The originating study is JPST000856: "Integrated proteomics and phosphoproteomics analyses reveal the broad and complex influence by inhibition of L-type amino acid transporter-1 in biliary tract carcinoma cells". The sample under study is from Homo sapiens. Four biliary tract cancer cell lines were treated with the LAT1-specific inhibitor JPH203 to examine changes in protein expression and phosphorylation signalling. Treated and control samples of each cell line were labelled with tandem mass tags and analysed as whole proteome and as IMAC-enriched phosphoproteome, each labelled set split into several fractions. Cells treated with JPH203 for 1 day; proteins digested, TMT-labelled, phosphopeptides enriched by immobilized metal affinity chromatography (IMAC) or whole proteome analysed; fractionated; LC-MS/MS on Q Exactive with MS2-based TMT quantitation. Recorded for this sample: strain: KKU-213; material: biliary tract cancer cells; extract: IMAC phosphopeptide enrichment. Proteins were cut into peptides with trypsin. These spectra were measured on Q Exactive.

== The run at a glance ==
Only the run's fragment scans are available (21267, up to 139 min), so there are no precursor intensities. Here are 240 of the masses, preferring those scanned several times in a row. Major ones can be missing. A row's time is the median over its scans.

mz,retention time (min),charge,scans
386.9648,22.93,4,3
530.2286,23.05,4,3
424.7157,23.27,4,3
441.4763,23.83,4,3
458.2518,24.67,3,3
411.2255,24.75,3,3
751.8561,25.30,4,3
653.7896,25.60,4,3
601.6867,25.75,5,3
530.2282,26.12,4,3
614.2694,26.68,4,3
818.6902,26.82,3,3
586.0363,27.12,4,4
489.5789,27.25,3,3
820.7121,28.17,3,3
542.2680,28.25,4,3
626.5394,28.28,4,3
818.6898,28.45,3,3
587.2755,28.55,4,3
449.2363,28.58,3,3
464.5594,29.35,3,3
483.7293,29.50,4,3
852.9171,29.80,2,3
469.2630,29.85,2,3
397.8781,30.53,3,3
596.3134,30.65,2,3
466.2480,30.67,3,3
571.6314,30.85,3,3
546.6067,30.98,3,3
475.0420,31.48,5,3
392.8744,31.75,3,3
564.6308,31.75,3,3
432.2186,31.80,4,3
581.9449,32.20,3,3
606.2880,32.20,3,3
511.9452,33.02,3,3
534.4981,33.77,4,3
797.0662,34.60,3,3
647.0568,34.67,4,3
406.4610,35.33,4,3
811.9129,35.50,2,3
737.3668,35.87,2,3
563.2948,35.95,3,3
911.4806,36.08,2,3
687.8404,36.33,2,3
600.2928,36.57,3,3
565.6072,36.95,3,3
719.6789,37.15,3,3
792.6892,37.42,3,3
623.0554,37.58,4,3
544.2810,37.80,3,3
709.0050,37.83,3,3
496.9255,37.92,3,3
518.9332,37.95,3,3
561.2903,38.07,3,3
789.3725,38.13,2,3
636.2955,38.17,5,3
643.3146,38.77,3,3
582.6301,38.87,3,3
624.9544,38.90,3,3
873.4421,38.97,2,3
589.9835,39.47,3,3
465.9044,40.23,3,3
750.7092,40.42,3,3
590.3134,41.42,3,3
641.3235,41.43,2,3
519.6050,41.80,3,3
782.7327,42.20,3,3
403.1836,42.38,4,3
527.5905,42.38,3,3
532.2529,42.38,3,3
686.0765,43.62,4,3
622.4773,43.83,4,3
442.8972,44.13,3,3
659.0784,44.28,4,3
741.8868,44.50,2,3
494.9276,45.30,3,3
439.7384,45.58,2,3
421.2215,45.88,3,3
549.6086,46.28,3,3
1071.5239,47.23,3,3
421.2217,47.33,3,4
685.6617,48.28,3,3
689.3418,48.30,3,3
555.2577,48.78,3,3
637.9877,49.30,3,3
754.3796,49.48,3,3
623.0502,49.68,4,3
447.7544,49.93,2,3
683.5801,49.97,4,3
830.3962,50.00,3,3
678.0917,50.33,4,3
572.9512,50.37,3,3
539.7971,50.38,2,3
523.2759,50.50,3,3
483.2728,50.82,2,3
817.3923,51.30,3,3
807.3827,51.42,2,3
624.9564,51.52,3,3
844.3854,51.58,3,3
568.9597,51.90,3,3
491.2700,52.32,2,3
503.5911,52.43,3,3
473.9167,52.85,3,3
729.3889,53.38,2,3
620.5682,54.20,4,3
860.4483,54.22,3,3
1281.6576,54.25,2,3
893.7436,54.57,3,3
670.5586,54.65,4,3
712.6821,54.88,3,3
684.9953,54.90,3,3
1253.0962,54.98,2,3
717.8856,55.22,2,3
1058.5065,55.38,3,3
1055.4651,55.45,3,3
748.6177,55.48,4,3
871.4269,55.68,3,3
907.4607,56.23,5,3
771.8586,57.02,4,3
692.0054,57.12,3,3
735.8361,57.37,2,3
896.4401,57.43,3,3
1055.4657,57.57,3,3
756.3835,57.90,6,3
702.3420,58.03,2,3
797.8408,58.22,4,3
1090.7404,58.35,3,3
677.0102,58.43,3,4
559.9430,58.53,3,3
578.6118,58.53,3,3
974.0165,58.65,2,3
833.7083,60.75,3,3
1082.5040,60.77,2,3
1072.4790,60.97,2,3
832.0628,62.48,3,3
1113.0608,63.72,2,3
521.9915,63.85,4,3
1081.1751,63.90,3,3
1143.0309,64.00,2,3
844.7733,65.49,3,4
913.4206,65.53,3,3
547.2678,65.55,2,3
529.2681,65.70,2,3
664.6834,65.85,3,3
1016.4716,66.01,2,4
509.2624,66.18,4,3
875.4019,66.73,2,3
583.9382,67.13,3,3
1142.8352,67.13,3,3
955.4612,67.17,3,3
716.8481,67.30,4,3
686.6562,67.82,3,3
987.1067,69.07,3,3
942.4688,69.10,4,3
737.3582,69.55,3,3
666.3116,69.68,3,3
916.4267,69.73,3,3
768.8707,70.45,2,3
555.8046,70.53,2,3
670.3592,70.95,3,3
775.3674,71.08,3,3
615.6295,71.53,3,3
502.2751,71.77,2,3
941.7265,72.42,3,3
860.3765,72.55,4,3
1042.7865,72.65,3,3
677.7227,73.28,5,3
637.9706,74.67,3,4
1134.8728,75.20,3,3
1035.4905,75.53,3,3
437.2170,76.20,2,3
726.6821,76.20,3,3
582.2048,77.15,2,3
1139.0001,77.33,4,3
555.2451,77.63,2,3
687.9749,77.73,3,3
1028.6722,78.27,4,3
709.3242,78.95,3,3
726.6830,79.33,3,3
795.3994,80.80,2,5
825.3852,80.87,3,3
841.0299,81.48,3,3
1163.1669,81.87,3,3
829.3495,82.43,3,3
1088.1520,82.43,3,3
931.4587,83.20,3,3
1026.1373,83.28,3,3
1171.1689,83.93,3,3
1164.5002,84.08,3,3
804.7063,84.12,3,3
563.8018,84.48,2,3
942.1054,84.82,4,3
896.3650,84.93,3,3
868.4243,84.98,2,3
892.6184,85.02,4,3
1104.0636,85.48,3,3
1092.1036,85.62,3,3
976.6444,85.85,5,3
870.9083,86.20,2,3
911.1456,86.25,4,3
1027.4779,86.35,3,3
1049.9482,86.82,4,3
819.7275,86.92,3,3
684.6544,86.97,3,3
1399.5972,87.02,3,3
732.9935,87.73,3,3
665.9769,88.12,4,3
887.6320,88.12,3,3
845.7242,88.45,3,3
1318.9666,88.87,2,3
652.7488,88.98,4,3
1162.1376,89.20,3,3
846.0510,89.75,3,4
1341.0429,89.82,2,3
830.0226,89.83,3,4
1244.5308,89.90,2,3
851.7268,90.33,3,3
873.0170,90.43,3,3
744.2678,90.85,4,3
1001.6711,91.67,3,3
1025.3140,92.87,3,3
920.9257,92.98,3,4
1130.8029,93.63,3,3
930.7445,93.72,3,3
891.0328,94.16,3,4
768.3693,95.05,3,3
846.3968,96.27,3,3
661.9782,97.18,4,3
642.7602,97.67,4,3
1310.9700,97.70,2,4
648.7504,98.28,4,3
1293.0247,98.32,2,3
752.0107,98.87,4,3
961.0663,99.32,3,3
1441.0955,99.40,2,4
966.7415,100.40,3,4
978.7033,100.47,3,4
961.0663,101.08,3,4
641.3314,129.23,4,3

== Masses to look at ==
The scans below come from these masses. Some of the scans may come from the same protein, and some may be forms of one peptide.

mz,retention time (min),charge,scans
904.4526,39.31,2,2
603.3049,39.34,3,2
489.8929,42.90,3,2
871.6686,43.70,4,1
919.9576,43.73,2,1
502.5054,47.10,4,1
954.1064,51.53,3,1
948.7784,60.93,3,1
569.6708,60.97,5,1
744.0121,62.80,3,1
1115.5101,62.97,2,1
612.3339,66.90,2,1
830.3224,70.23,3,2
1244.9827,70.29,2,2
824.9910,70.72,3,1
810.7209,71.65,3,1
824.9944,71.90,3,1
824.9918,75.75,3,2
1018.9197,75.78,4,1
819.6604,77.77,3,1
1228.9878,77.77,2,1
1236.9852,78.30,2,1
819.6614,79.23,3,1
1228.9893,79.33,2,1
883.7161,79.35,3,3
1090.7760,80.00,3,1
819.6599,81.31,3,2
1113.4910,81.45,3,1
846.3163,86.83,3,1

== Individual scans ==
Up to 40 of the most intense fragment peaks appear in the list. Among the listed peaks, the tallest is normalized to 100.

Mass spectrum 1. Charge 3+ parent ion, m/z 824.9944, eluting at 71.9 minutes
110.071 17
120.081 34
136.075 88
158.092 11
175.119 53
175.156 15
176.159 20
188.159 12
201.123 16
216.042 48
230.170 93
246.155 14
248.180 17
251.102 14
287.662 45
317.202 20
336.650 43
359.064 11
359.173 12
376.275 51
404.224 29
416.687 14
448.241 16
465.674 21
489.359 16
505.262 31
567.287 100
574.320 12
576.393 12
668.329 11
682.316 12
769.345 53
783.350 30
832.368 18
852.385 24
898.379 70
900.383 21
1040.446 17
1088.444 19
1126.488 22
Fragment assignments: 136.075 [imm Y], 158.092 [y1-17], 175.119 [y1], 216.042 [imm Y(ph)], 230.170 [intact tag], 246.155 [y2], 317.202 [b1], 359.064 [DY(ph) internal], 404.224 [y4], 448.241 [b2], 505.262 [b3], 567.287 [y5], 668.329 [b4], 682.316 [y6], 769.345 [y7], 783.350 [b5], 898.379 [b6], 900.383 [y8], 1040.446 [y10-64], 1126.488 [b8]
Best hit: (tmt)-SMGYDDLDY(ph)GM(ox)MSDYGTAR [0.95]

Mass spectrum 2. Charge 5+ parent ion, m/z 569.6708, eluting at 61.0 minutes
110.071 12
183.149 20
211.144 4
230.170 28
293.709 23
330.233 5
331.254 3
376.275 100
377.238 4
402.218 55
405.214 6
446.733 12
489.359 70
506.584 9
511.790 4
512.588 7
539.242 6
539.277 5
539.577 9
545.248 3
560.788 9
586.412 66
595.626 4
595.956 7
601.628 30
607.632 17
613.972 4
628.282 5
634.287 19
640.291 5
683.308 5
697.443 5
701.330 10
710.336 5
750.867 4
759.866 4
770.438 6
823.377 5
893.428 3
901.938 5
Fragment assignments: 110.071 [imm H], 183.149 [PL-28 internal], 211.144 [PL internal], 230.170 [intact tag], 293.709 [y3^2], 376.275 [y1], 402.218 [b2], 405.214 [b5^2], 446.733 [b6-98^2], 489.359 [y2], 539.277 [b3], 560.788 [b8-98^2], 586.412 [y3], 697.443 [y4-18]
Best hit: (tmt)-GDHNRT(ph)LDRS(ph)GDLGDMEPLK(tmt) [0.90]

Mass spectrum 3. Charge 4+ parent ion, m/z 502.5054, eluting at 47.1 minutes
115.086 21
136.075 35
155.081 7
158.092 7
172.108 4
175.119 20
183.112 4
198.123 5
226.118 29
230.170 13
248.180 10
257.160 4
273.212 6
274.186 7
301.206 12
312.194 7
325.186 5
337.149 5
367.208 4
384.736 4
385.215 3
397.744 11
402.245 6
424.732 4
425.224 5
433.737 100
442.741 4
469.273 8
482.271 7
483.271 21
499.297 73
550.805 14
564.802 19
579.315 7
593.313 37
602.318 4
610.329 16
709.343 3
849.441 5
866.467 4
Fragment assignments: 136.075 [imm Y], 155.081 [GP internal], 158.092 [y1-17], 175.119 [y1], 198.123 [PQ-28 internal], 226.118 [PQ internal], 230.170 [intact tag], 257.160 [y2-17], 273.212 [a1], 274.186 [y2], 301.206 [b1], 312.194 [b4-98^2], 325.186 [PQV internal], 385.215 [y3-17], 402.245 [y3], 433.737 [b6-98^2], 482.271 [y4-17], 483.271 [b7-98^2], 499.297 [y4], 564.802 [b8-98^2], 593.313 [b9-98^2], 610.329 [y5-17], 866.467 [b6-98]
Best hit: (tmt)-APS(ph)RQDVYGPQPQVR [0.99]

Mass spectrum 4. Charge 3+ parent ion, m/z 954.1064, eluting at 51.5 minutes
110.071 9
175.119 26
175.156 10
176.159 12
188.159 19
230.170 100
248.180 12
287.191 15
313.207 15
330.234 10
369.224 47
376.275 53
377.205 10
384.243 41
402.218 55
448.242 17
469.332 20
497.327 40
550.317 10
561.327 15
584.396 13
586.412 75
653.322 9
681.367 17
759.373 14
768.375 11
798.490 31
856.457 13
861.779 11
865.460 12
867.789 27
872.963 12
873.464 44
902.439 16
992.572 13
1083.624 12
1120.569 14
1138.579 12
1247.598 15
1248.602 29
Compared with scan 2, this peptide measures about 15.98 Da heavier. The peaks in common include that scan's b2, y1 and y3.
Fragment assignments: 110.071 [imm H], 230.170 [intact tag], 287.191 [b1], 376.275 [y1], 402.218 [b2], 586.412 [y3], 653.322 [b4], 798.490 [y5-64], 1083.624 [y8-64], 1120.569 [b8-98]
Best hit: (tmt)-GDHNRT(ph)LDRS(ph)GDLGDM(ox)EPLK(tmt) [0.90]

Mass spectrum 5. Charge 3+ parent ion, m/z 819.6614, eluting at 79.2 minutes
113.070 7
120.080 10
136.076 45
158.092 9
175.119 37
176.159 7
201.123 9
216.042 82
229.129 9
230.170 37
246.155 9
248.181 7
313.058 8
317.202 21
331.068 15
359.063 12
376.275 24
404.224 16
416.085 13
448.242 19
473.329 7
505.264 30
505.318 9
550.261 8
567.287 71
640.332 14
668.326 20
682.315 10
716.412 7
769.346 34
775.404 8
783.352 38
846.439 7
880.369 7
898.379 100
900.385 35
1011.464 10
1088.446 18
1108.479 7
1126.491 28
Compared with scan 1, the neutral mass is about 16.00 Da lighter. The peaks in common include that scan's b8, y1, y2, y4, y5, y6, y7 and y8.
Fragment assignments: 136.076 [imm Y], 158.092 [y1-17], 175.119 [y1], 216.042 [imm Y(ph)], 229.129 [y2-17], 230.170 [intact tag], 246.155 [y2], 317.202 [b1], 331.068 [DY(ph)-28 internal], 359.063 [DY(ph) internal], 404.224 [y4], 416.085 [DY(ph)G internal], 448.242 [b2], 505.264 [b3], 550.261 [y5-17], 567.287 [y5], 640.332 [a4], 668.326 [b4], 682.315 [y6], 769.346 [y7], 783.352 [b5], 880.369 [b6-18], 898.379 [b6], 900.385 [y8], 1011.464 [b7], 1088.446 [y10], 1108.479 [b8-18], 1126.491 [b8]
Best hit: (tmt)-SMGYDDLDY(ph)GMMSDYGTAR [0.99]

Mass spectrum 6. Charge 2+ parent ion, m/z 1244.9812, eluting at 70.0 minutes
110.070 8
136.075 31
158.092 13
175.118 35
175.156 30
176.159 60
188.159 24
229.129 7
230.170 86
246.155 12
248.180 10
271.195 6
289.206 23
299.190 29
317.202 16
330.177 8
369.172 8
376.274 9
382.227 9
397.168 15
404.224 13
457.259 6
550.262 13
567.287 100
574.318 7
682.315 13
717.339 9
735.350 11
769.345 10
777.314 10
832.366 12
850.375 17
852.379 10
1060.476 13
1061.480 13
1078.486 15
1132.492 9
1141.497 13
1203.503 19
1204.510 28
Fragment assignments: 136.075 [imm Y], 158.092 [y1-17], 175.118 [y1], 229.129 [y2-17], 230.170 [intact tag], 246.155 [y2], 330.177 [y3-17], 369.172 [a1], 397.168 [b1], 404.224 [y4], 550.262 [y5-17], 567.287 [y5], 682.315 [y6], 769.345 [y7], 1203.503 [y11-64], 1204.510 [y11-64 M+1]
Best hit: (tmt)-S(ph)M(ox)GYDDLDYGM(ox)MSDYGTAR [0.45] / (tmt)-S(ph)M(ox)GYDDLDYGMM(ox)SDYGTAR [0.25] / (tmt)-S(ph)MGYDDLDYGM(ox)M(ox)SDYGTAR [0.15]

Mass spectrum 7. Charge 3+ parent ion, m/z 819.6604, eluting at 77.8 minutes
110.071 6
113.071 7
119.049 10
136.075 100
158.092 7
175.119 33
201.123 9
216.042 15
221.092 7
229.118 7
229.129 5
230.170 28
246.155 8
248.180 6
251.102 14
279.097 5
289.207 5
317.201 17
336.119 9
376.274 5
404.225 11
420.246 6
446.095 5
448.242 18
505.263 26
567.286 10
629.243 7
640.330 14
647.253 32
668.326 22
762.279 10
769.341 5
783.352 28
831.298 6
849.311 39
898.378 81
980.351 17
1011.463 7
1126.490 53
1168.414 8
Same precursor as scan 5. A modification may sit on another residue here, which would move the fragments between the two sites. Recurring here: scan 5's b4, b5, b6, b7, b8, y1, y2 and y4.
Fragment assignments: 136.075 [imm Y], 158.092 [y1-17], 175.119 [y1], 201.123 [DL-28 internal], 216.042 [imm Y(ph)], 221.092 [GY internal], 229.118 [DL internal], 229.129 [y2-17], 230.170 [intact tag], 246.155 [y2], 251.102 [YD-28 internal], 279.097 [YD internal], 289.207 [a1], 317.201 [b1], 336.119 [GYD internal], 404.225 [y4], 420.246 [a2], 446.095 [SDY(ph) internal], 448.242 [b2], 505.263 [b3], 629.243 [y5-18], 640.330 [a4], 647.253 [y5], 668.326 [b4], 762.279 [y6], 783.352 [b5], 831.298 [y7-18], 849.311 [y7], 898.378 [b6], 980.351 [y8], 1011.463 [b7], 1126.490 [b8], 1168.414 [y10]
Best hit: (tmt)-SMGYDDLDYGMMSDY(ph)GTAR [0.99]

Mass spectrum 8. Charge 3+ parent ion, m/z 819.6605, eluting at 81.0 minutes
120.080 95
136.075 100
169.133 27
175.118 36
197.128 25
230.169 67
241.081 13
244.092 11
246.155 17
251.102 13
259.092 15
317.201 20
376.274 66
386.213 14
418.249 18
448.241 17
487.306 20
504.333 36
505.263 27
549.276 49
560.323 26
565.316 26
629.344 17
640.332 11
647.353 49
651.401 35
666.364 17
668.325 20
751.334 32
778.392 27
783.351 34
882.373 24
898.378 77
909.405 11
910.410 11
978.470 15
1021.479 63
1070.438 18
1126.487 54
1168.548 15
Same precursor as scan 7, but 3 min later. A modification may sit on another residue here, which would move the fragments between the two sites. Shared peaks include scan 7's b2, b3, b4, b5, b6, b8, y1 and y2.
Fragment assignments: 136.075 [imm Y], 175.118 [y1], 230.169 [intact tag], 246.155 [y2], 317.201 [b1], 386.213 [y4-98], 448.241 [b2], 505.263 [b3], 549.276 [y5-98], 640.332 [a4], 668.325 [b4], 751.334 [y7-98], 783.351 [b5], 882.373 [y8-98], 898.378 [b6], 1070.438 [y10-98], 1126.487 [b8]
Best hit: (tmt)-SMGYDDLDYGMMSDYGT(ph)AR [0.99]

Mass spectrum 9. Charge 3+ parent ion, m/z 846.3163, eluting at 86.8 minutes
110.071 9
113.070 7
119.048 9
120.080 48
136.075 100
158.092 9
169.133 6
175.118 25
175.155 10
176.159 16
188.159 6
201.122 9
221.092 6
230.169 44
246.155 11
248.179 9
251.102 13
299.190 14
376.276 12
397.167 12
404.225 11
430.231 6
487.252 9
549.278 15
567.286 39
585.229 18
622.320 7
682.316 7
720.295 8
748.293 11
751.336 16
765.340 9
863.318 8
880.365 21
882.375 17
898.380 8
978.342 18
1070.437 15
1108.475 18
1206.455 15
Relative to scan 5, this peptide measures about 79.96 Da heavier. The peaks in common include scan 5's y1, y2, y4, y5 and y6. Shifted by that mass: that scan's b1 to 397.167, b3 to 585.229, b4 to 748.293, b5 to 863.318, b6 to 978.342.
Fragment assignments: 136.075 [imm Y], 158.092 [y1-17], 175.118 [y1], 221.092 [GY internal], 230.169 [intact tag], 246.155 [y2], 397.167 [b1], 404.225 [y4], 430.231 [b2-98], 487.252 [b3-98], 549.278 [y5-18], 567.286 [y5], 585.229 [b3], 682.316 [y6], 720.295 [a4], 748.293 [b4], 751.336 [y7-98], 765.340 [b5-98], 863.318 [b5], 880.365 [b6-98], 882.375 [y8-98], 978.342 [b6], 1070.437 [y10-98], 1108.475 [b8-98], 1206.455 [b8]
Best hit: (tmt)-S(ph)MGYDDLDYGMMS(ph)DYGTAR [0.99]

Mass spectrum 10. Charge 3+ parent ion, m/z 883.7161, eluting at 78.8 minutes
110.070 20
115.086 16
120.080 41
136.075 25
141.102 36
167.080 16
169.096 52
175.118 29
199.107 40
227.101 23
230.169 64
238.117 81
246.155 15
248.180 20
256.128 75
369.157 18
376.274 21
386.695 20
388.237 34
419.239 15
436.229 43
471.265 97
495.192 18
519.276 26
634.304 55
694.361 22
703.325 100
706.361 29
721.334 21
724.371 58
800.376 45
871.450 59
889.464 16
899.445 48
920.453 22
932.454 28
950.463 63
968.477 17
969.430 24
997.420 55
Fragment assignments: 120.080 [imm F], 141.102 [PA-28 internal], 169.096 [PA internal], 175.118 [y1], 199.107 [PE-28 internal], 227.101 [PE internal], 230.169 [intact tag], 238.117 [PAS-18 internal], 246.155 [y2], 256.128 [PAS internal], 388.237 [b2], 471.265 [y5], 519.276 [b3], 634.304 [b4], 703.325 [b5-98], 724.371 [y8-98], 800.376 [b6-98], 899.445 [b7-98], 950.463 [y10-98], 969.430 [a7], 997.420 [b7]
Best hit: (tmt)-SAMDS(ph)PVPASMFAPEPSS(ph)PGAAR [0.70] / (tmt)-SAMDS(ph)PVPASMFAPEPS(ph)SPGAAR [0.25]

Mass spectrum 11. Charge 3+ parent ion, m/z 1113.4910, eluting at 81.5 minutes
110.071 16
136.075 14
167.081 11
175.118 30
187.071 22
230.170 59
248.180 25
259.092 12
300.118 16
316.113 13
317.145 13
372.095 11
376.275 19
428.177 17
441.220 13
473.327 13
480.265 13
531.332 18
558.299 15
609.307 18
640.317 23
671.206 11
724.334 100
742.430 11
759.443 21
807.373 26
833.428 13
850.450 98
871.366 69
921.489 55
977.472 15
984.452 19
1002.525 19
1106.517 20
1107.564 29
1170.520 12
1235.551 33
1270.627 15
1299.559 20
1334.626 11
Fragment assignments: 110.071 [imm H], 136.075 [imm Y], 175.118 [y1], 187.071 [GE internal], 230.170 [intact tag], 259.092 [EE internal], 316.113 [GEE internal], 441.220 [y3], 480.265 [b2], 609.307 [b3], 640.317 [y5], 671.206 [PS(ph)DQY internal], 724.334 [b4], 807.373 [b5-64], 833.428 [y7-17], 850.450 [y7], 871.366 [b5], 921.489 [y8], 977.472 [b7-64], 984.452 [b6], 1106.517 [b8-64], 1107.564 [y9], 1170.520 [b8], 1270.627 [y10], 1299.559 [b9], 1334.626 [b10-64]
Best hit: (tmt)-SYEDM(ox)IGEEVPS(ph)DQYYWAPLAQHER [0.85] / (tmt)-SYEDM(ox)IGEEVPSDQY(ph)YWAPLAQHER [0.10]

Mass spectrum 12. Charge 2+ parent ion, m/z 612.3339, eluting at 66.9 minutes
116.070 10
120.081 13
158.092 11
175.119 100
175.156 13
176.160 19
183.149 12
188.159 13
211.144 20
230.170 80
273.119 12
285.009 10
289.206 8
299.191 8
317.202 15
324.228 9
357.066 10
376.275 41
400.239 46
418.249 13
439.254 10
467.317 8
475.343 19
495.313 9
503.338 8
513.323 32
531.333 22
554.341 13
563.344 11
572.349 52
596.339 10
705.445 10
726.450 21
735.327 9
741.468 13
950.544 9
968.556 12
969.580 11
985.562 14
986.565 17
Fragment assignments: 158.092 [y1-17], 175.119 [y1], 230.170 [intact tag], 273.119 [y2-17], 289.206 [a1], 317.202 [b1], 324.228 [LPL internal], 400.239 [b2-98], 439.254 [PLID internal], 513.323 [b3-98], 563.344 [precursor-98^2], 596.339 [y5-17], 726.450 [y6]
Best hit: (tmt)-ST(ph)LPLIDR [0.75] / (tmt)-S(ph)TLPLIDR [0.10]

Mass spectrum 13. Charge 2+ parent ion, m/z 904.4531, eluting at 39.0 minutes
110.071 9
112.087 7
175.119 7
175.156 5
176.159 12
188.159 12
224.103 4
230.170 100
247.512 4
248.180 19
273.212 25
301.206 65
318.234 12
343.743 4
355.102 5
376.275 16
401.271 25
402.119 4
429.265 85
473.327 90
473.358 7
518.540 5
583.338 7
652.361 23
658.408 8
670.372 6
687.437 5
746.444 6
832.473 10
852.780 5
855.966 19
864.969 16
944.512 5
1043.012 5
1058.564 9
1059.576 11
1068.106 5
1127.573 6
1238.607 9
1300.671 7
Fragment assignments: 230.170 [intact tag], 273.212 [a1], 301.206 [b1], 376.275 [y1], 401.271 [a2], 429.265 [b2], 473.327 [y2], 583.338 [b4], 652.361 [b5-98], 658.408 [y4], 832.473 [y6], 1058.564 [y8], 1059.576 [y8 M+1]
Best hit: (tmt)-AQPGS(ph)PESSGQPK(tmt) [0.98]

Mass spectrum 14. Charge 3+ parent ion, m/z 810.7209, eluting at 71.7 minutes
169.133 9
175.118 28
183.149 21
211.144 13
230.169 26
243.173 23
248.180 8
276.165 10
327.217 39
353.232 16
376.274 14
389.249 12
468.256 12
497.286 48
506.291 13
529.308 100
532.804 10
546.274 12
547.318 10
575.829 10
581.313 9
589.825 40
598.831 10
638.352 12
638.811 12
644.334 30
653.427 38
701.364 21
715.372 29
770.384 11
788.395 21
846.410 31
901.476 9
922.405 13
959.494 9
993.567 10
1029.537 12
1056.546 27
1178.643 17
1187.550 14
Fragment assignments: 175.118 [y1], 183.149 [PL-28 internal], 211.144 [PL internal], 230.169 [intact tag], 243.173 [b2^2], 276.165 [y2], 327.217 [b4-98^2], 389.249 [y3], 497.286 [b7-98^2], 529.308 [y5-98], 532.804 [b8-98^2], 546.274 [b7^2], 589.825 [b9-98^2], 638.352 [b10-98^2], 638.811 [b9^2], 653.427 [b4-98], 959.494 [b6-17], 993.567 [b7-98], 1178.643 [b9-98]
Best hit: (tmt)-VRVS(ph)PQDANPLMANGT(ph)LTR via the M+1 peak [0.50]

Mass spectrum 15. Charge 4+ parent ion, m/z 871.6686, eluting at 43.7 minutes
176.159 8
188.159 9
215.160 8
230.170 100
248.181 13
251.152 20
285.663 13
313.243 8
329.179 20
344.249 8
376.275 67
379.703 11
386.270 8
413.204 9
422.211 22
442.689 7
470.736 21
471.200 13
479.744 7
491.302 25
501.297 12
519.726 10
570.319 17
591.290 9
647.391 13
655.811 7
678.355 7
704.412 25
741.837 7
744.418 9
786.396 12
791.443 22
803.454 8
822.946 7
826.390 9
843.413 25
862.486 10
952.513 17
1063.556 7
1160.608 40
Fragment assignments: 230.170 [intact tag], 251.152 [b2^2], 285.663 [b3-98^2], 329.179 [b4-98^2], 376.275 [y1], 386.270 [b1], 422.211 [b6-98^2], 442.689 [b5^2], 470.736 [b7-98^2], 471.200 [b6^2], 491.302 [y2], 501.297 [b2], 519.726 [b7^2], 570.319 [b3-98], 591.290 [b10-98^2], 647.391 [y4], 655.811 [b11-98^2], 704.412 [y5], 741.837 [b13-98^2], 786.396 [b5-98], 791.443 [y6], 843.413 [b6-98], 862.486 [y7], 952.513 [y16^2], 1063.556 [y9], 1160.608 [y10]
Best hit: (tmt)-RDS(ph)SEGPPGSEGDGGGQSK(tmt)PSNASGGVDK(tmt) [0.90] / (tmt)-RDSS(ph)EGPPGSEGDGGGQSK(tmt)PSNASGGVDK(tmt) [0.05]

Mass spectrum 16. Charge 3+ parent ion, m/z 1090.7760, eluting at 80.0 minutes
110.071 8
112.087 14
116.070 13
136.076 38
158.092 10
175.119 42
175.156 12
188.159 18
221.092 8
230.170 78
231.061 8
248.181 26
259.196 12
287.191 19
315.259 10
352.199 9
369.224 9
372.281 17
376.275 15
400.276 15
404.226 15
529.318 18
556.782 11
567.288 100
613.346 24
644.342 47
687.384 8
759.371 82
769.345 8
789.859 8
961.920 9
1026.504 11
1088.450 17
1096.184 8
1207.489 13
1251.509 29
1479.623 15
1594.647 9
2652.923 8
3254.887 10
Relative to scan 9, the neutral mass is about 733.38 Da heavier. Shared peaks include that scan's y1, y4 and y5.
Fragment assignments: 112.087 [imm R-17], 136.076 [imm Y], 158.092 [y1-17], 175.119 [y1], 221.092 [GY internal], 230.170 [intact tag], 231.061 [DD internal], 259.196 [a1], 287.191 [b1], 372.281 [a2], 400.276 [b2], 404.226 [y4], 529.318 [b3], 556.782 [b8-98^2], 567.288 [y5], 644.342 [b4], 759.371 [b5], 769.345 [y7], 789.859 [b12-98^2], 1026.504 [b7-17], 1088.450 [y10], 1207.489 [y21-98^2], 1251.509 [y11], 1479.623 [y13], 1594.647 [y14]
Best hit: (tmt)-GLEDDQRS(ph)MGYDDLDYGMMSDYGTAR [0.99]

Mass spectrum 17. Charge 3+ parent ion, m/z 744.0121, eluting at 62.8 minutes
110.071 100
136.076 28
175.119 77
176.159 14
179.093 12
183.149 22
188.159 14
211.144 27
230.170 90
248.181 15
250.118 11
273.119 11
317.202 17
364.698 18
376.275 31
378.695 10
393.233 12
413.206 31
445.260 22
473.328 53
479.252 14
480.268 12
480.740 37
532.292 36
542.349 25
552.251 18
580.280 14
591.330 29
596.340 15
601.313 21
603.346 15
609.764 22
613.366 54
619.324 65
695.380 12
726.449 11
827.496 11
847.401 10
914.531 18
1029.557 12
Fragment assignments: 110.071 [imm H], 136.076 [imm Y], 175.119 [y1], 183.149 [LP-28 internal], 211.144 [LP internal], 230.170 [intact tag], 273.119 [y2-17], 317.202 [b1], 378.695 [b5^2], 413.206 [b6-98^2], 445.260 [b2], 532.292 [b3], 552.251 [b8-98^2], 591.330 [a4], 596.340 [y5-17], 601.313 [b4-18], 609.764 [b9-98^2], 613.366 [y5], 619.324 [b4], 726.449 [y6], 827.496 [y7], 914.531 [y8], 1029.557 [y9]
Best hit: (tmt)-SQSSHS(ph)YDDSTLPLIDR [0.99]

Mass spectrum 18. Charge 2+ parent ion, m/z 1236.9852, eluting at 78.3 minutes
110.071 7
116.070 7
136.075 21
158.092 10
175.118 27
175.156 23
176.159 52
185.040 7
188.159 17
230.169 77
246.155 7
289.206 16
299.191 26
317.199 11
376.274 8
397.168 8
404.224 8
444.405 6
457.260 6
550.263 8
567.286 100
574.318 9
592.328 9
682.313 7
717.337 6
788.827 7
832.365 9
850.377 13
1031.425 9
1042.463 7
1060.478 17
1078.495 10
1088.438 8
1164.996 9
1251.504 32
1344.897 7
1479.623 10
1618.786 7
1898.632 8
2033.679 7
The same neutral mass as scan 1, in a different charge state, but 6 min later. A modification may sit on another residue here, which would move the fragments between the two sites. Shared peaks include that scan's y1, y2, y4, y5 and y6.
Fragment assignments: 136.075 [imm Y], 158.092 [y1-17], 175.118 [y1], 230.169 [intact tag], 246.155 [y2], 397.168 [b1], 404.224 [y4], 550.263 [y5-17], 567.286 [y5], 682.313 [y6], 788.827 [y14-18^2], 1031.425 [y9], 1088.438 [y10], 1251.504 [y11], 1479.623 [y13]
Best hit: (tmt)-S(ph)M(ox)GYDDLDYGMMSDYGTAR [0.90] / (tmt)-SM(ox)GY(ph)DDLDYGMMSDYGTAR [0.10]

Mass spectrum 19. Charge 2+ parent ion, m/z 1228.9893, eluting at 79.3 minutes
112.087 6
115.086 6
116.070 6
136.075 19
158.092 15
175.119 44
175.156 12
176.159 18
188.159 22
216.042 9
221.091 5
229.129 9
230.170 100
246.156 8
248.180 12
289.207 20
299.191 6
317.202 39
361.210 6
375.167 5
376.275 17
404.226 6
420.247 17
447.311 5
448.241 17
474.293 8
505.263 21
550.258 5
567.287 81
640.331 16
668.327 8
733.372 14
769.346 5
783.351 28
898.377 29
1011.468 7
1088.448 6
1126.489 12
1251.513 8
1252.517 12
The same neutral mass as scan 5, at another charge and at about the same time. The peaks in common include scan 5's b7, b8, y1, y2, y4, y5, y7 and y10.
Fragment assignments: 112.087 [imm R-17], 136.075 [imm Y], 158.092 [y1-17], 175.119 [y1], 216.042 [imm Y(ph)], 221.091 [GY internal], 229.129 [y2-17], 230.170 [intact tag], 246.156 [y2], 289.207 [a1], 317.202 [b1], 404.226 [y4], 420.247 [a2], 448.241 [b2], 505.263 [b3], 550.258 [y5-17], 567.287 [y5], 640.331 [a4], 668.327 [b4], 769.346 [y7], 783.351 [b5], 898.377 [b6], 1011.468 [b7], 1088.448 [y10], 1126.489 [b8]
Best hit: (tmt)-SMGYDDLDY(ph)GMMSDYGTAR [0.99]

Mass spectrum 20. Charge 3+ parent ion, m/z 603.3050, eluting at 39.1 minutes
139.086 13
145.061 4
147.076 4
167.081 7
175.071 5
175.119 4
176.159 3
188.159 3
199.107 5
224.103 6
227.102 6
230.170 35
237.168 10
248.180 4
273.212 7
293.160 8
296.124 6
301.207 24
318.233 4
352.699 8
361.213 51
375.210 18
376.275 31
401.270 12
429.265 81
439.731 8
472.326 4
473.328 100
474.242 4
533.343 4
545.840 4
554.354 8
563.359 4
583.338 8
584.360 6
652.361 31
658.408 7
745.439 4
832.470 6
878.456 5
Same neutral mass as scan 13, at another charge and at about the same time. Shared peaks include scan 13's b1, b2, b4, y1, y2, y4 and y6.
Fragment assignments: 145.061 [SG internal], 147.076 [SS-28 internal], 175.071 [SS internal], 199.107 [PE-28 internal], 227.102 [PE internal], 230.170 [intact tag], 237.168 [y2^2], 273.212 [a1], 301.207 [b1], 376.275 [y1], 401.270 [a2], 429.265 [b2], 473.328 [y2], 583.338 [b4], 584.360 [y3-17], 652.361 [b5-98], 658.408 [y4], 745.439 [y5], 832.470 [y6], 878.456 [b7-98]
Best hit: (tmt)-AQPGS(ph)PESSGQPK(tmt) [0.99]

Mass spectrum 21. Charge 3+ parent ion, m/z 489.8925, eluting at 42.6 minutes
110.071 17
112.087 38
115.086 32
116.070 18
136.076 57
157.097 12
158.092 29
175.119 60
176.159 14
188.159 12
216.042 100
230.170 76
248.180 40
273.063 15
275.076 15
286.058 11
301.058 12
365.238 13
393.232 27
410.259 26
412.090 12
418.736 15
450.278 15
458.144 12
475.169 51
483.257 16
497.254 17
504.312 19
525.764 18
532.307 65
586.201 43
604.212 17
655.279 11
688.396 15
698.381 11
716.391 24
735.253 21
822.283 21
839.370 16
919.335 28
Fragment assignments: 112.087 [imm R-17], 136.076 [imm Y], 158.092 [y1-17], 175.119 [y1], 216.042 [imm Y(ph)], 230.170 [intact tag], 273.063 [GY(ph)-28 internal], 301.058 [GY(ph) internal], 365.238 [a1], 393.232 [b1], 458.144 [y3-17], 475.169 [y3], 497.254 [b6^2], 525.764 [b7^2], 532.307 [b2-17], 586.201 [y4-18], 604.212 [y4], 716.391 [b4-17], 735.253 [y5], 822.283 [y6], 919.335 [y7]
Best hit: (tmt)-YRPSMEGY(ph)R [0.99]

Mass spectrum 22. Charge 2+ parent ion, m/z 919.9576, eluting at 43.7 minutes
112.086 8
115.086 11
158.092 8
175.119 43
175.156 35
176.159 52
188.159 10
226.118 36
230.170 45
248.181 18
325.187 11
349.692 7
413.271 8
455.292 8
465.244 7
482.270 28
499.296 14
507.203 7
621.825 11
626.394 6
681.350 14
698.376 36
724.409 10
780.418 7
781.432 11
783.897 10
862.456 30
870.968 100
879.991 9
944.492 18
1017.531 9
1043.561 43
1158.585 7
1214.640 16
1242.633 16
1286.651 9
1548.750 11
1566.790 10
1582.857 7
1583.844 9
Fragment assignments: 112.086 [imm R-17], 158.092 [y1-17], 175.119 [y1], 226.118 [PQ internal], 230.170 [intact tag], 325.187 [PQV internal], 455.292 [b2-98], 482.270 [y4-17], 499.296 [y4], 621.825 [b9-98^2], 698.376 [b4-98], 724.409 [y6], 781.432 [y7], 870.968 [precursor-98^2], 944.492 [y8], 1017.531 [b7-98], 1043.561 [y9], 1158.585 [y10], 1242.633 [b9-98], 1286.651 [y11]
Best hit: (tmt)-S(ph)RQDVYGPQPQVR [0.99]

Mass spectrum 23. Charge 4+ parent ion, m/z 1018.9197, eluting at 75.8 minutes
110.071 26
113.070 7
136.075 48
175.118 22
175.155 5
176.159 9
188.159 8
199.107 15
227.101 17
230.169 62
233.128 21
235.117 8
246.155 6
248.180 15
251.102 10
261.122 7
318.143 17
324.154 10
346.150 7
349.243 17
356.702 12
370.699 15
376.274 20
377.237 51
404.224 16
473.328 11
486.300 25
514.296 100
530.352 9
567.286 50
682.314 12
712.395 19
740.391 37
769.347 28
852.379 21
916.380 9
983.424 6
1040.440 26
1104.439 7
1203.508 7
Fragment assignments: 110.071 [imm H], 136.075 [imm Y], 175.118 [y1], 199.107 [PE-28 internal], 227.101 [PE internal], 230.169 [intact tag], 233.128 [PY-28 internal], 235.117 [HP internal], 246.155 [y2], 261.122 [PY internal], 318.143 [PYG internal], 324.154 [PEP internal], 349.243 [a1], 370.699 [b4^2], 377.237 [b1], 404.224 [y4], 486.300 [a2], 514.296 [b2], 567.286 [y5], 682.314 [y6], 712.395 [a4], 740.391 [b4], 769.347 [y7], 852.379 [y8-64], 916.380 [y8], 983.424 [y9-64], 1040.440 [y10-64], 1104.439 [y10], 1203.508 [y11-64]
Best hit: (tmt)-FHPEPYGLEDDQRS(ph)M(ox)GYDDLDYGMM(ox)SDYGTAR [0.45] / (tmt)-FHPEPYGLEDDQRSM(ox)GYDDLDY(ph)GMM(ox)SDYGTAR [0.20] / (tmt)-FHPEPYGLEDDQRSM(ox)GY(ph)DDLDYGMM(ox)SDYGTAR [0.15] / (tmt)-FHPEPY(ph)GLEDDQRSM(ox)GYDDLDYGMM(ox)SDYGTAR [0.05]

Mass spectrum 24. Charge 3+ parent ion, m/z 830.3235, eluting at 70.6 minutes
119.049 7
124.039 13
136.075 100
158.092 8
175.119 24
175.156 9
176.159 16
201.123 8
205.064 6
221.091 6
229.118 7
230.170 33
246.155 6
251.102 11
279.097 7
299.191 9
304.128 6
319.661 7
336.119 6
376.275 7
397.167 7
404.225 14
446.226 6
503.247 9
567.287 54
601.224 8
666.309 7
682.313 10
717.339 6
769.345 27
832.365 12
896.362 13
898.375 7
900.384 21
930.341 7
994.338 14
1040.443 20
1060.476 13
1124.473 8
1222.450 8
Relative to scan 1, the neutral mass is about 15.99 Da heavier. The peaks in common include that scan's y1, y2, y4, y5, y6, y7 and y8.
Fragment assignments: 136.075 [imm Y], 158.092 [y1-17], 175.119 [y1], 201.123 [DL-28 internal], 205.064 [M(ox)G internal], 221.091 [GY internal], 229.118 [DL internal], 230.170 [intact tag], 246.155 [y2], 251.102 [YD-28 internal], 279.097 [YD internal], 336.119 [GYD internal], 397.167 [b1], 404.225 [y4], 446.226 [b2-98], 503.247 [b3-98], 567.287 [y5], 601.224 [b3], 666.309 [b4-98], 682.313 [y6], 769.345 [y7], 896.362 [b6-98], 900.384 [y8], 930.341 [b6-64], 994.338 [b6], 1040.443 [y10-64], 1124.473 [b8-98], 1222.450 [b8]
Best hit: (tmt)-S(ph)M(ox)GYDDLDYGM(ox)MSDYGTAR [0.95]

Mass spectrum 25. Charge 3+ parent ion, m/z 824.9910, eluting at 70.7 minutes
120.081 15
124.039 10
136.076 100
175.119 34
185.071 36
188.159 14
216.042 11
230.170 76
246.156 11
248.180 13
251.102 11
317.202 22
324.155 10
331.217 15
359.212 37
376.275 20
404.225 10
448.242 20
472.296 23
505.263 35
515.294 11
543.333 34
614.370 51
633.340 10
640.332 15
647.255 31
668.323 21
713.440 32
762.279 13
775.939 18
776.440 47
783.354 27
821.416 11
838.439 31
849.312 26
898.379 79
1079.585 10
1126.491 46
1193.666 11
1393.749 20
Same neutral mass as scan 18, at another charge, but 8 min earlier. A modification may sit on another residue here, which would move the fragments between the two sites. The peaks in common include that scan's y1, y2 and y4.
Fragment assignments: 136.076 [imm Y], 175.119 [y1], 216.042 [imm Y(ph)], 230.170 [intact tag], 246.156 [y2], 317.202 [b1], 404.225 [y4], 448.242 [b2], 505.263 [b3], 640.332 [a4], 647.255 [y5], 668.323 [b4], 762.279 [y6], 783.354 [b5], 849.312 [y7], 898.379 [b6], 1126.491 [b8]
Best hit: (tmt)-SMGYDDLDYGM(ox)MSDY(ph)GTAR [0.70] / (tmt)-SMGYDDLDYGMM(ox)SDY(ph)GTAR [0.25]

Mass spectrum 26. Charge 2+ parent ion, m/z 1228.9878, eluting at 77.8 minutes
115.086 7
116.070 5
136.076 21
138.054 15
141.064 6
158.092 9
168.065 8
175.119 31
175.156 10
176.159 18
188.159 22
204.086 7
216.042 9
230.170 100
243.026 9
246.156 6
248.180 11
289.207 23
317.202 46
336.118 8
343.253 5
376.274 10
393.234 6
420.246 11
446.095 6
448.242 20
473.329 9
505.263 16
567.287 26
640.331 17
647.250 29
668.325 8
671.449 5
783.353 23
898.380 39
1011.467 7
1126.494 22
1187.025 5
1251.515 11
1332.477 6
The same neutral mass as scan 5, at another charge. Shared peaks include that scan's b4, b5, b6, b7, b8, y1, y2 and y5.
Fragment assignments: 136.076 [imm Y], 158.092 [y1-17], 175.119 [y1], 216.042 [imm Y(ph)], 230.170 [intact tag], 246.156 [y2], 289.207 [a1], 317.202 [b1], 336.118 [GYD internal], 420.246 [a2], 448.242 [b2], 505.263 [b3], 567.287 [y5], 640.331 [a4], 668.325 [b4], 783.353 [b5], 898.380 [b6], 1011.467 [b7], 1126.494 [b8]
Best hit: (tmt)-SMGYDDLDY(ph)GMMSDYGTAR [0.60] / (tmt)-SMGYDDLDYGMMS(ph)DYGTAR [0.20] / (tmt)-SMGYDDLDYGMMSDY(ph)GTAR [0.15]

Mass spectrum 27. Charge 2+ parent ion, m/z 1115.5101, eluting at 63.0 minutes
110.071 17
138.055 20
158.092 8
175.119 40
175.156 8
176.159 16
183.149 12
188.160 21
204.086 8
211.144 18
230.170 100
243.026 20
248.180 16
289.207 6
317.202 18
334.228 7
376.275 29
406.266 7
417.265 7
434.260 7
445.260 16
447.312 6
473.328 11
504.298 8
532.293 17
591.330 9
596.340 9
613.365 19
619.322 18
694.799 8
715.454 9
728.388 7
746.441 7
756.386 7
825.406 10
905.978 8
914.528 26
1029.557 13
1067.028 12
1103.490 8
The same neutral mass as scan 17, in a different charge state and at about the same time. The peaks in common include that scan's b1, b2, b3, b4, y1, y5, y8 and y9.
Fragment assignments: 110.071 [imm H], 158.092 [y1-17], 175.119 [y1], 183.149 [LP-28 internal], 211.144 [LP internal], 230.170 [intact tag], 289.207 [a1], 317.202 [b1], 417.265 [a2], 445.260 [b2], 504.298 [a3], 532.293 [b3], 591.330 [a4], 596.340 [y5-17], 613.365 [y5], 619.322 [b4], 728.388 [a5], 756.386 [b5], 825.406 [b6-98], 914.528 [y8], 1029.557 [y9], 1103.490 [b8-98]
Best hit: (tmt)-SQSSHS(ph)YDDSTLPLIDR [0.95]

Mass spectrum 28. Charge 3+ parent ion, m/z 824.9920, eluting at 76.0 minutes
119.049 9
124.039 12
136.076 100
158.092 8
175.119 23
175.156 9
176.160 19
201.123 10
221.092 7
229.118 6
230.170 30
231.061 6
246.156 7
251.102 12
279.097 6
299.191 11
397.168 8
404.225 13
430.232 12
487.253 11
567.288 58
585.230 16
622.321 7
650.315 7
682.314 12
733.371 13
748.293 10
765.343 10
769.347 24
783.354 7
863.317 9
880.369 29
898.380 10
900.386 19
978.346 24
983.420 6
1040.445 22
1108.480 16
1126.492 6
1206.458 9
The same neutral mass as scan 18, in a different charge state, but 2 min earlier. A modification may sit on another residue here, which would move the fragments between the two sites. Shared peaks include that scan's b1, y1, y2, y4, y5 and y6.
Fragment assignments: 136.076 [imm Y], 158.092 [y1-17], 175.119 [y1], 201.123 [DL-28 internal], 221.092 [GY internal], 229.118 [DL internal], 230.170 [intact tag], 231.061 [DD internal], 246.156 [y2], 251.102 [YD-28 internal], 279.097 [YD internal], 397.168 [b1], 404.225 [y4], 430.232 [b2-98], 487.253 [b3-98], 567.288 [y5], 585.230 [b3], 650.315 [b4-98], 682.314 [y6], 748.293 [b4], 765.343 [b5-98], 769.347 [y7], 863.317 [b5], 880.369 [b6-98], 900.386 [y8], 978.346 [b6], 983.420 [y9-64], 1040.445 [y10-64], 1108.480 [b8-98], 1206.458 [b8]
Best hit: (tmt)-S(ph)MGYDDLDYGM(ox)MSDYGTAR [0.95]

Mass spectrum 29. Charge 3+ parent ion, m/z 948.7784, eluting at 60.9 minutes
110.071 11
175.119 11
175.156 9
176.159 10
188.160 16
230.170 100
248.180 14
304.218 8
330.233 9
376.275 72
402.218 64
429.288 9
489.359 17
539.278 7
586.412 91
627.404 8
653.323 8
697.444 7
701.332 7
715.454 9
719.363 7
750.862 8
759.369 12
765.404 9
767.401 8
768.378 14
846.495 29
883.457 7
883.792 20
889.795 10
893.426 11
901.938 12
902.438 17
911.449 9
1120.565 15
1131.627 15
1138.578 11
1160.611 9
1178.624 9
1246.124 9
Same neutral mass as scan 2, in a different charge state and at about the same time. Shared peaks include scan 2's b2, b3, y1, y2 and y3.
Fragment assignments: 110.071 [imm H], 230.170 [intact tag], 376.275 [y1], 402.218 [b2], 489.359 [y2], 539.278 [b3], 586.412 [y3], 653.323 [b4], 697.444 [y4-18], 715.454 [y4], 846.495 [y5], 1120.565 [b8-98], 1131.627 [y8]
Best hit: (tmt)-GDHNRT(ph)LDRS(ph)GDLGDMEPLK(tmt) [0.99]

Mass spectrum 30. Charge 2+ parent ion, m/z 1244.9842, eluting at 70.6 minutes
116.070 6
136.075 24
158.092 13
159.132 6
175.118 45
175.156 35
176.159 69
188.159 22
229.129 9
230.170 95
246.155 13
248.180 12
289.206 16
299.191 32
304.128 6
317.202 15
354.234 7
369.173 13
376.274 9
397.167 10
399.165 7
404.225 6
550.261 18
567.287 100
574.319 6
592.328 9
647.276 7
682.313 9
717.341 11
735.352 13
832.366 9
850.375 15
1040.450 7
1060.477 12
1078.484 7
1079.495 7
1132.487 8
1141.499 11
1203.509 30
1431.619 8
The same neutral mass as scan 24, in a different charge state and at about the same time. The peaks in common include that scan's b1, y1, y2, y4, y5 and y6.
Fragment assignments: 136.075 [imm Y], 158.092 [y1-17], 175.118 [y1], 229.129 [y2-17], 230.170 [intact tag], 246.155 [y2], 369.173 [a1], 397.167 [b1], 404.225 [y4], 550.261 [y5-17], 567.287 [y5], 682.313 [y6], 1040.450 [y10-64], 1203.509 [y11-64], 1431.619 [y13-64]
Best hit: (tmt)-S(ph)M(ox)GYDDLDYGM(ox)MSDYGTAR [0.70] / (tmt)-SMGY(ph)DDLDYGM(ox)M(ox)SDYGTAR [0.05] / (tmt)-SM(ox)GY(ph)DDLDYGM(ox)MSDYGTAR [0.05]

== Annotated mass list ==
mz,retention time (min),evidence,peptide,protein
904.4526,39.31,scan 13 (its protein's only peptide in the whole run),(tmt)-AQPGS(ph)PESSGQPK(tmt),TRERF1 (rests on one peptide)
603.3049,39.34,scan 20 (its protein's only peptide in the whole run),(tmt)-AQPGS(ph)PESSGQPK(tmt),TRERF1 (rests on one peptide)
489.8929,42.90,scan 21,(tmt)-YRPSMEGY(ph)R,CTNND1
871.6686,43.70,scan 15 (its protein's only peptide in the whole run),(tmt)-RDS(ph)SEGPPGSEGDGGGQSK(tmt)PSNASGGVDK(tmt) (site uncertain),SNRK (rests on one peptide)
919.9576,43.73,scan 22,(tmt)-S(ph)RQDVYGPQPQVR,CTNND1
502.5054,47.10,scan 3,(tmt)-APS(ph)RQDVYGPQPQVR,CTNND1
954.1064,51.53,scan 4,(tmt)-GDHNRT(ph)LDRS(ph)GDLGDM(ox)EPLK(tmt),CTNND1
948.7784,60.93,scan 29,(tmt)-GDHNRT(ph)LDRS(ph)GDLGDMEPLK(tmt),CTNND1
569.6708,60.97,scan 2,(tmt)-GDHNRT(ph)LDRS(ph)GDLGDMEPLK(tmt),CTNND1
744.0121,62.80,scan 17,(tmt)-SQSSHS(ph)YDDSTLPLIDR,CTNND1
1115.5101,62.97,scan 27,(tmt)-SQSSHS(ph)YDDSTLPLIDR,CTNND1
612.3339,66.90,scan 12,(tmt)-ST(ph)LPLIDR (site uncertain),CTNND1
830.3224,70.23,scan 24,(tmt)-S(ph)M(ox)GYDDLDYGM(ox)MSDYGTAR,CTNND1
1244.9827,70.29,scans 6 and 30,(tmt)-S(ph)M(ox)GYDDLDYGM(ox)MSDYGTAR (uncertain),"CTNND1, if the peptide is right"
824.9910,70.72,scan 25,(tmt)-SMGYDDLDYGM(ox)MSDY(ph)GTAR (site uncertain),CTNND1
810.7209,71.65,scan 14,(tmt)-VRVS(ph)PQDANPLMANGT(ph)LTR via the M+1 peak (uncertain),"CTNND1, if the peptide is right"
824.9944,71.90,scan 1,(tmt)-SMGYDDLDY(ph)GM(ox)MSDYGTAR,CTNND1
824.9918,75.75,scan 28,(tmt)-S(ph)MGYDDLDYGM(ox)MSDYGTAR,CTNND1
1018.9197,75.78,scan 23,(tmt)-FHPEPYGLEDDQRS(ph)M(ox)GYDDLDYGMM(ox)SDYGTAR (site uncertain),CTNND1
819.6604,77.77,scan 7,(tmt)-SMGYDDLDYGMMSDY(ph)GTAR,CTNND1
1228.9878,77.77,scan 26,(tmt)-SMGYDDLDY(ph)GMMSDYGTAR (site uncertain),CTNND1
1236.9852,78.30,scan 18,(tmt)-S(ph)M(ox)GYDDLDYGMMSDYGTAR (site uncertain),CTNND1
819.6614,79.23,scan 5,(tmt)-SMGYDDLDY(ph)GMMSDYGTAR,CTNND1
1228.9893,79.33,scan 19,(tmt)-SMGYDDLDY(ph)GMMSDYGTAR,CTNND1
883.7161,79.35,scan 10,(tmt)-SAMDS(ph)PVPASMFAPEPSS(ph)PGAAR (site uncertain),GTPBP1
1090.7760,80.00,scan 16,(tmt)-GLEDDQRS(ph)MGYDDLDYGMMSDYGTAR,CTNND1
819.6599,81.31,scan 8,(tmt)-SMGYDDLDYGMMSDYGT(ph)AR,CTNND1
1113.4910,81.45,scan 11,(tmt)-SYEDM(ox)IGEEVPS(ph)DQYYWAPLAQHER (site uncertain),CTNND1
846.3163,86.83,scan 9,(tmt)-S(ph)MGYDDLDYGMMS(ph)DYGTAR,CTNND1

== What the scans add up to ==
- Scans 1, 2, 3, 4, 5, 6, 7, 8, 9, 11, 12, 16, 17, 18, 19, 21, 22, 23, 24, 25, 26, 27, 28 and 29: 10 peptides of Catenin delta-1 (CTNND1, O60716). These scans cover residues 241-264, 275-306, 320-344, 859-875 and 911-930 of its 968 residues. Scans 14 and 30 may belong here too.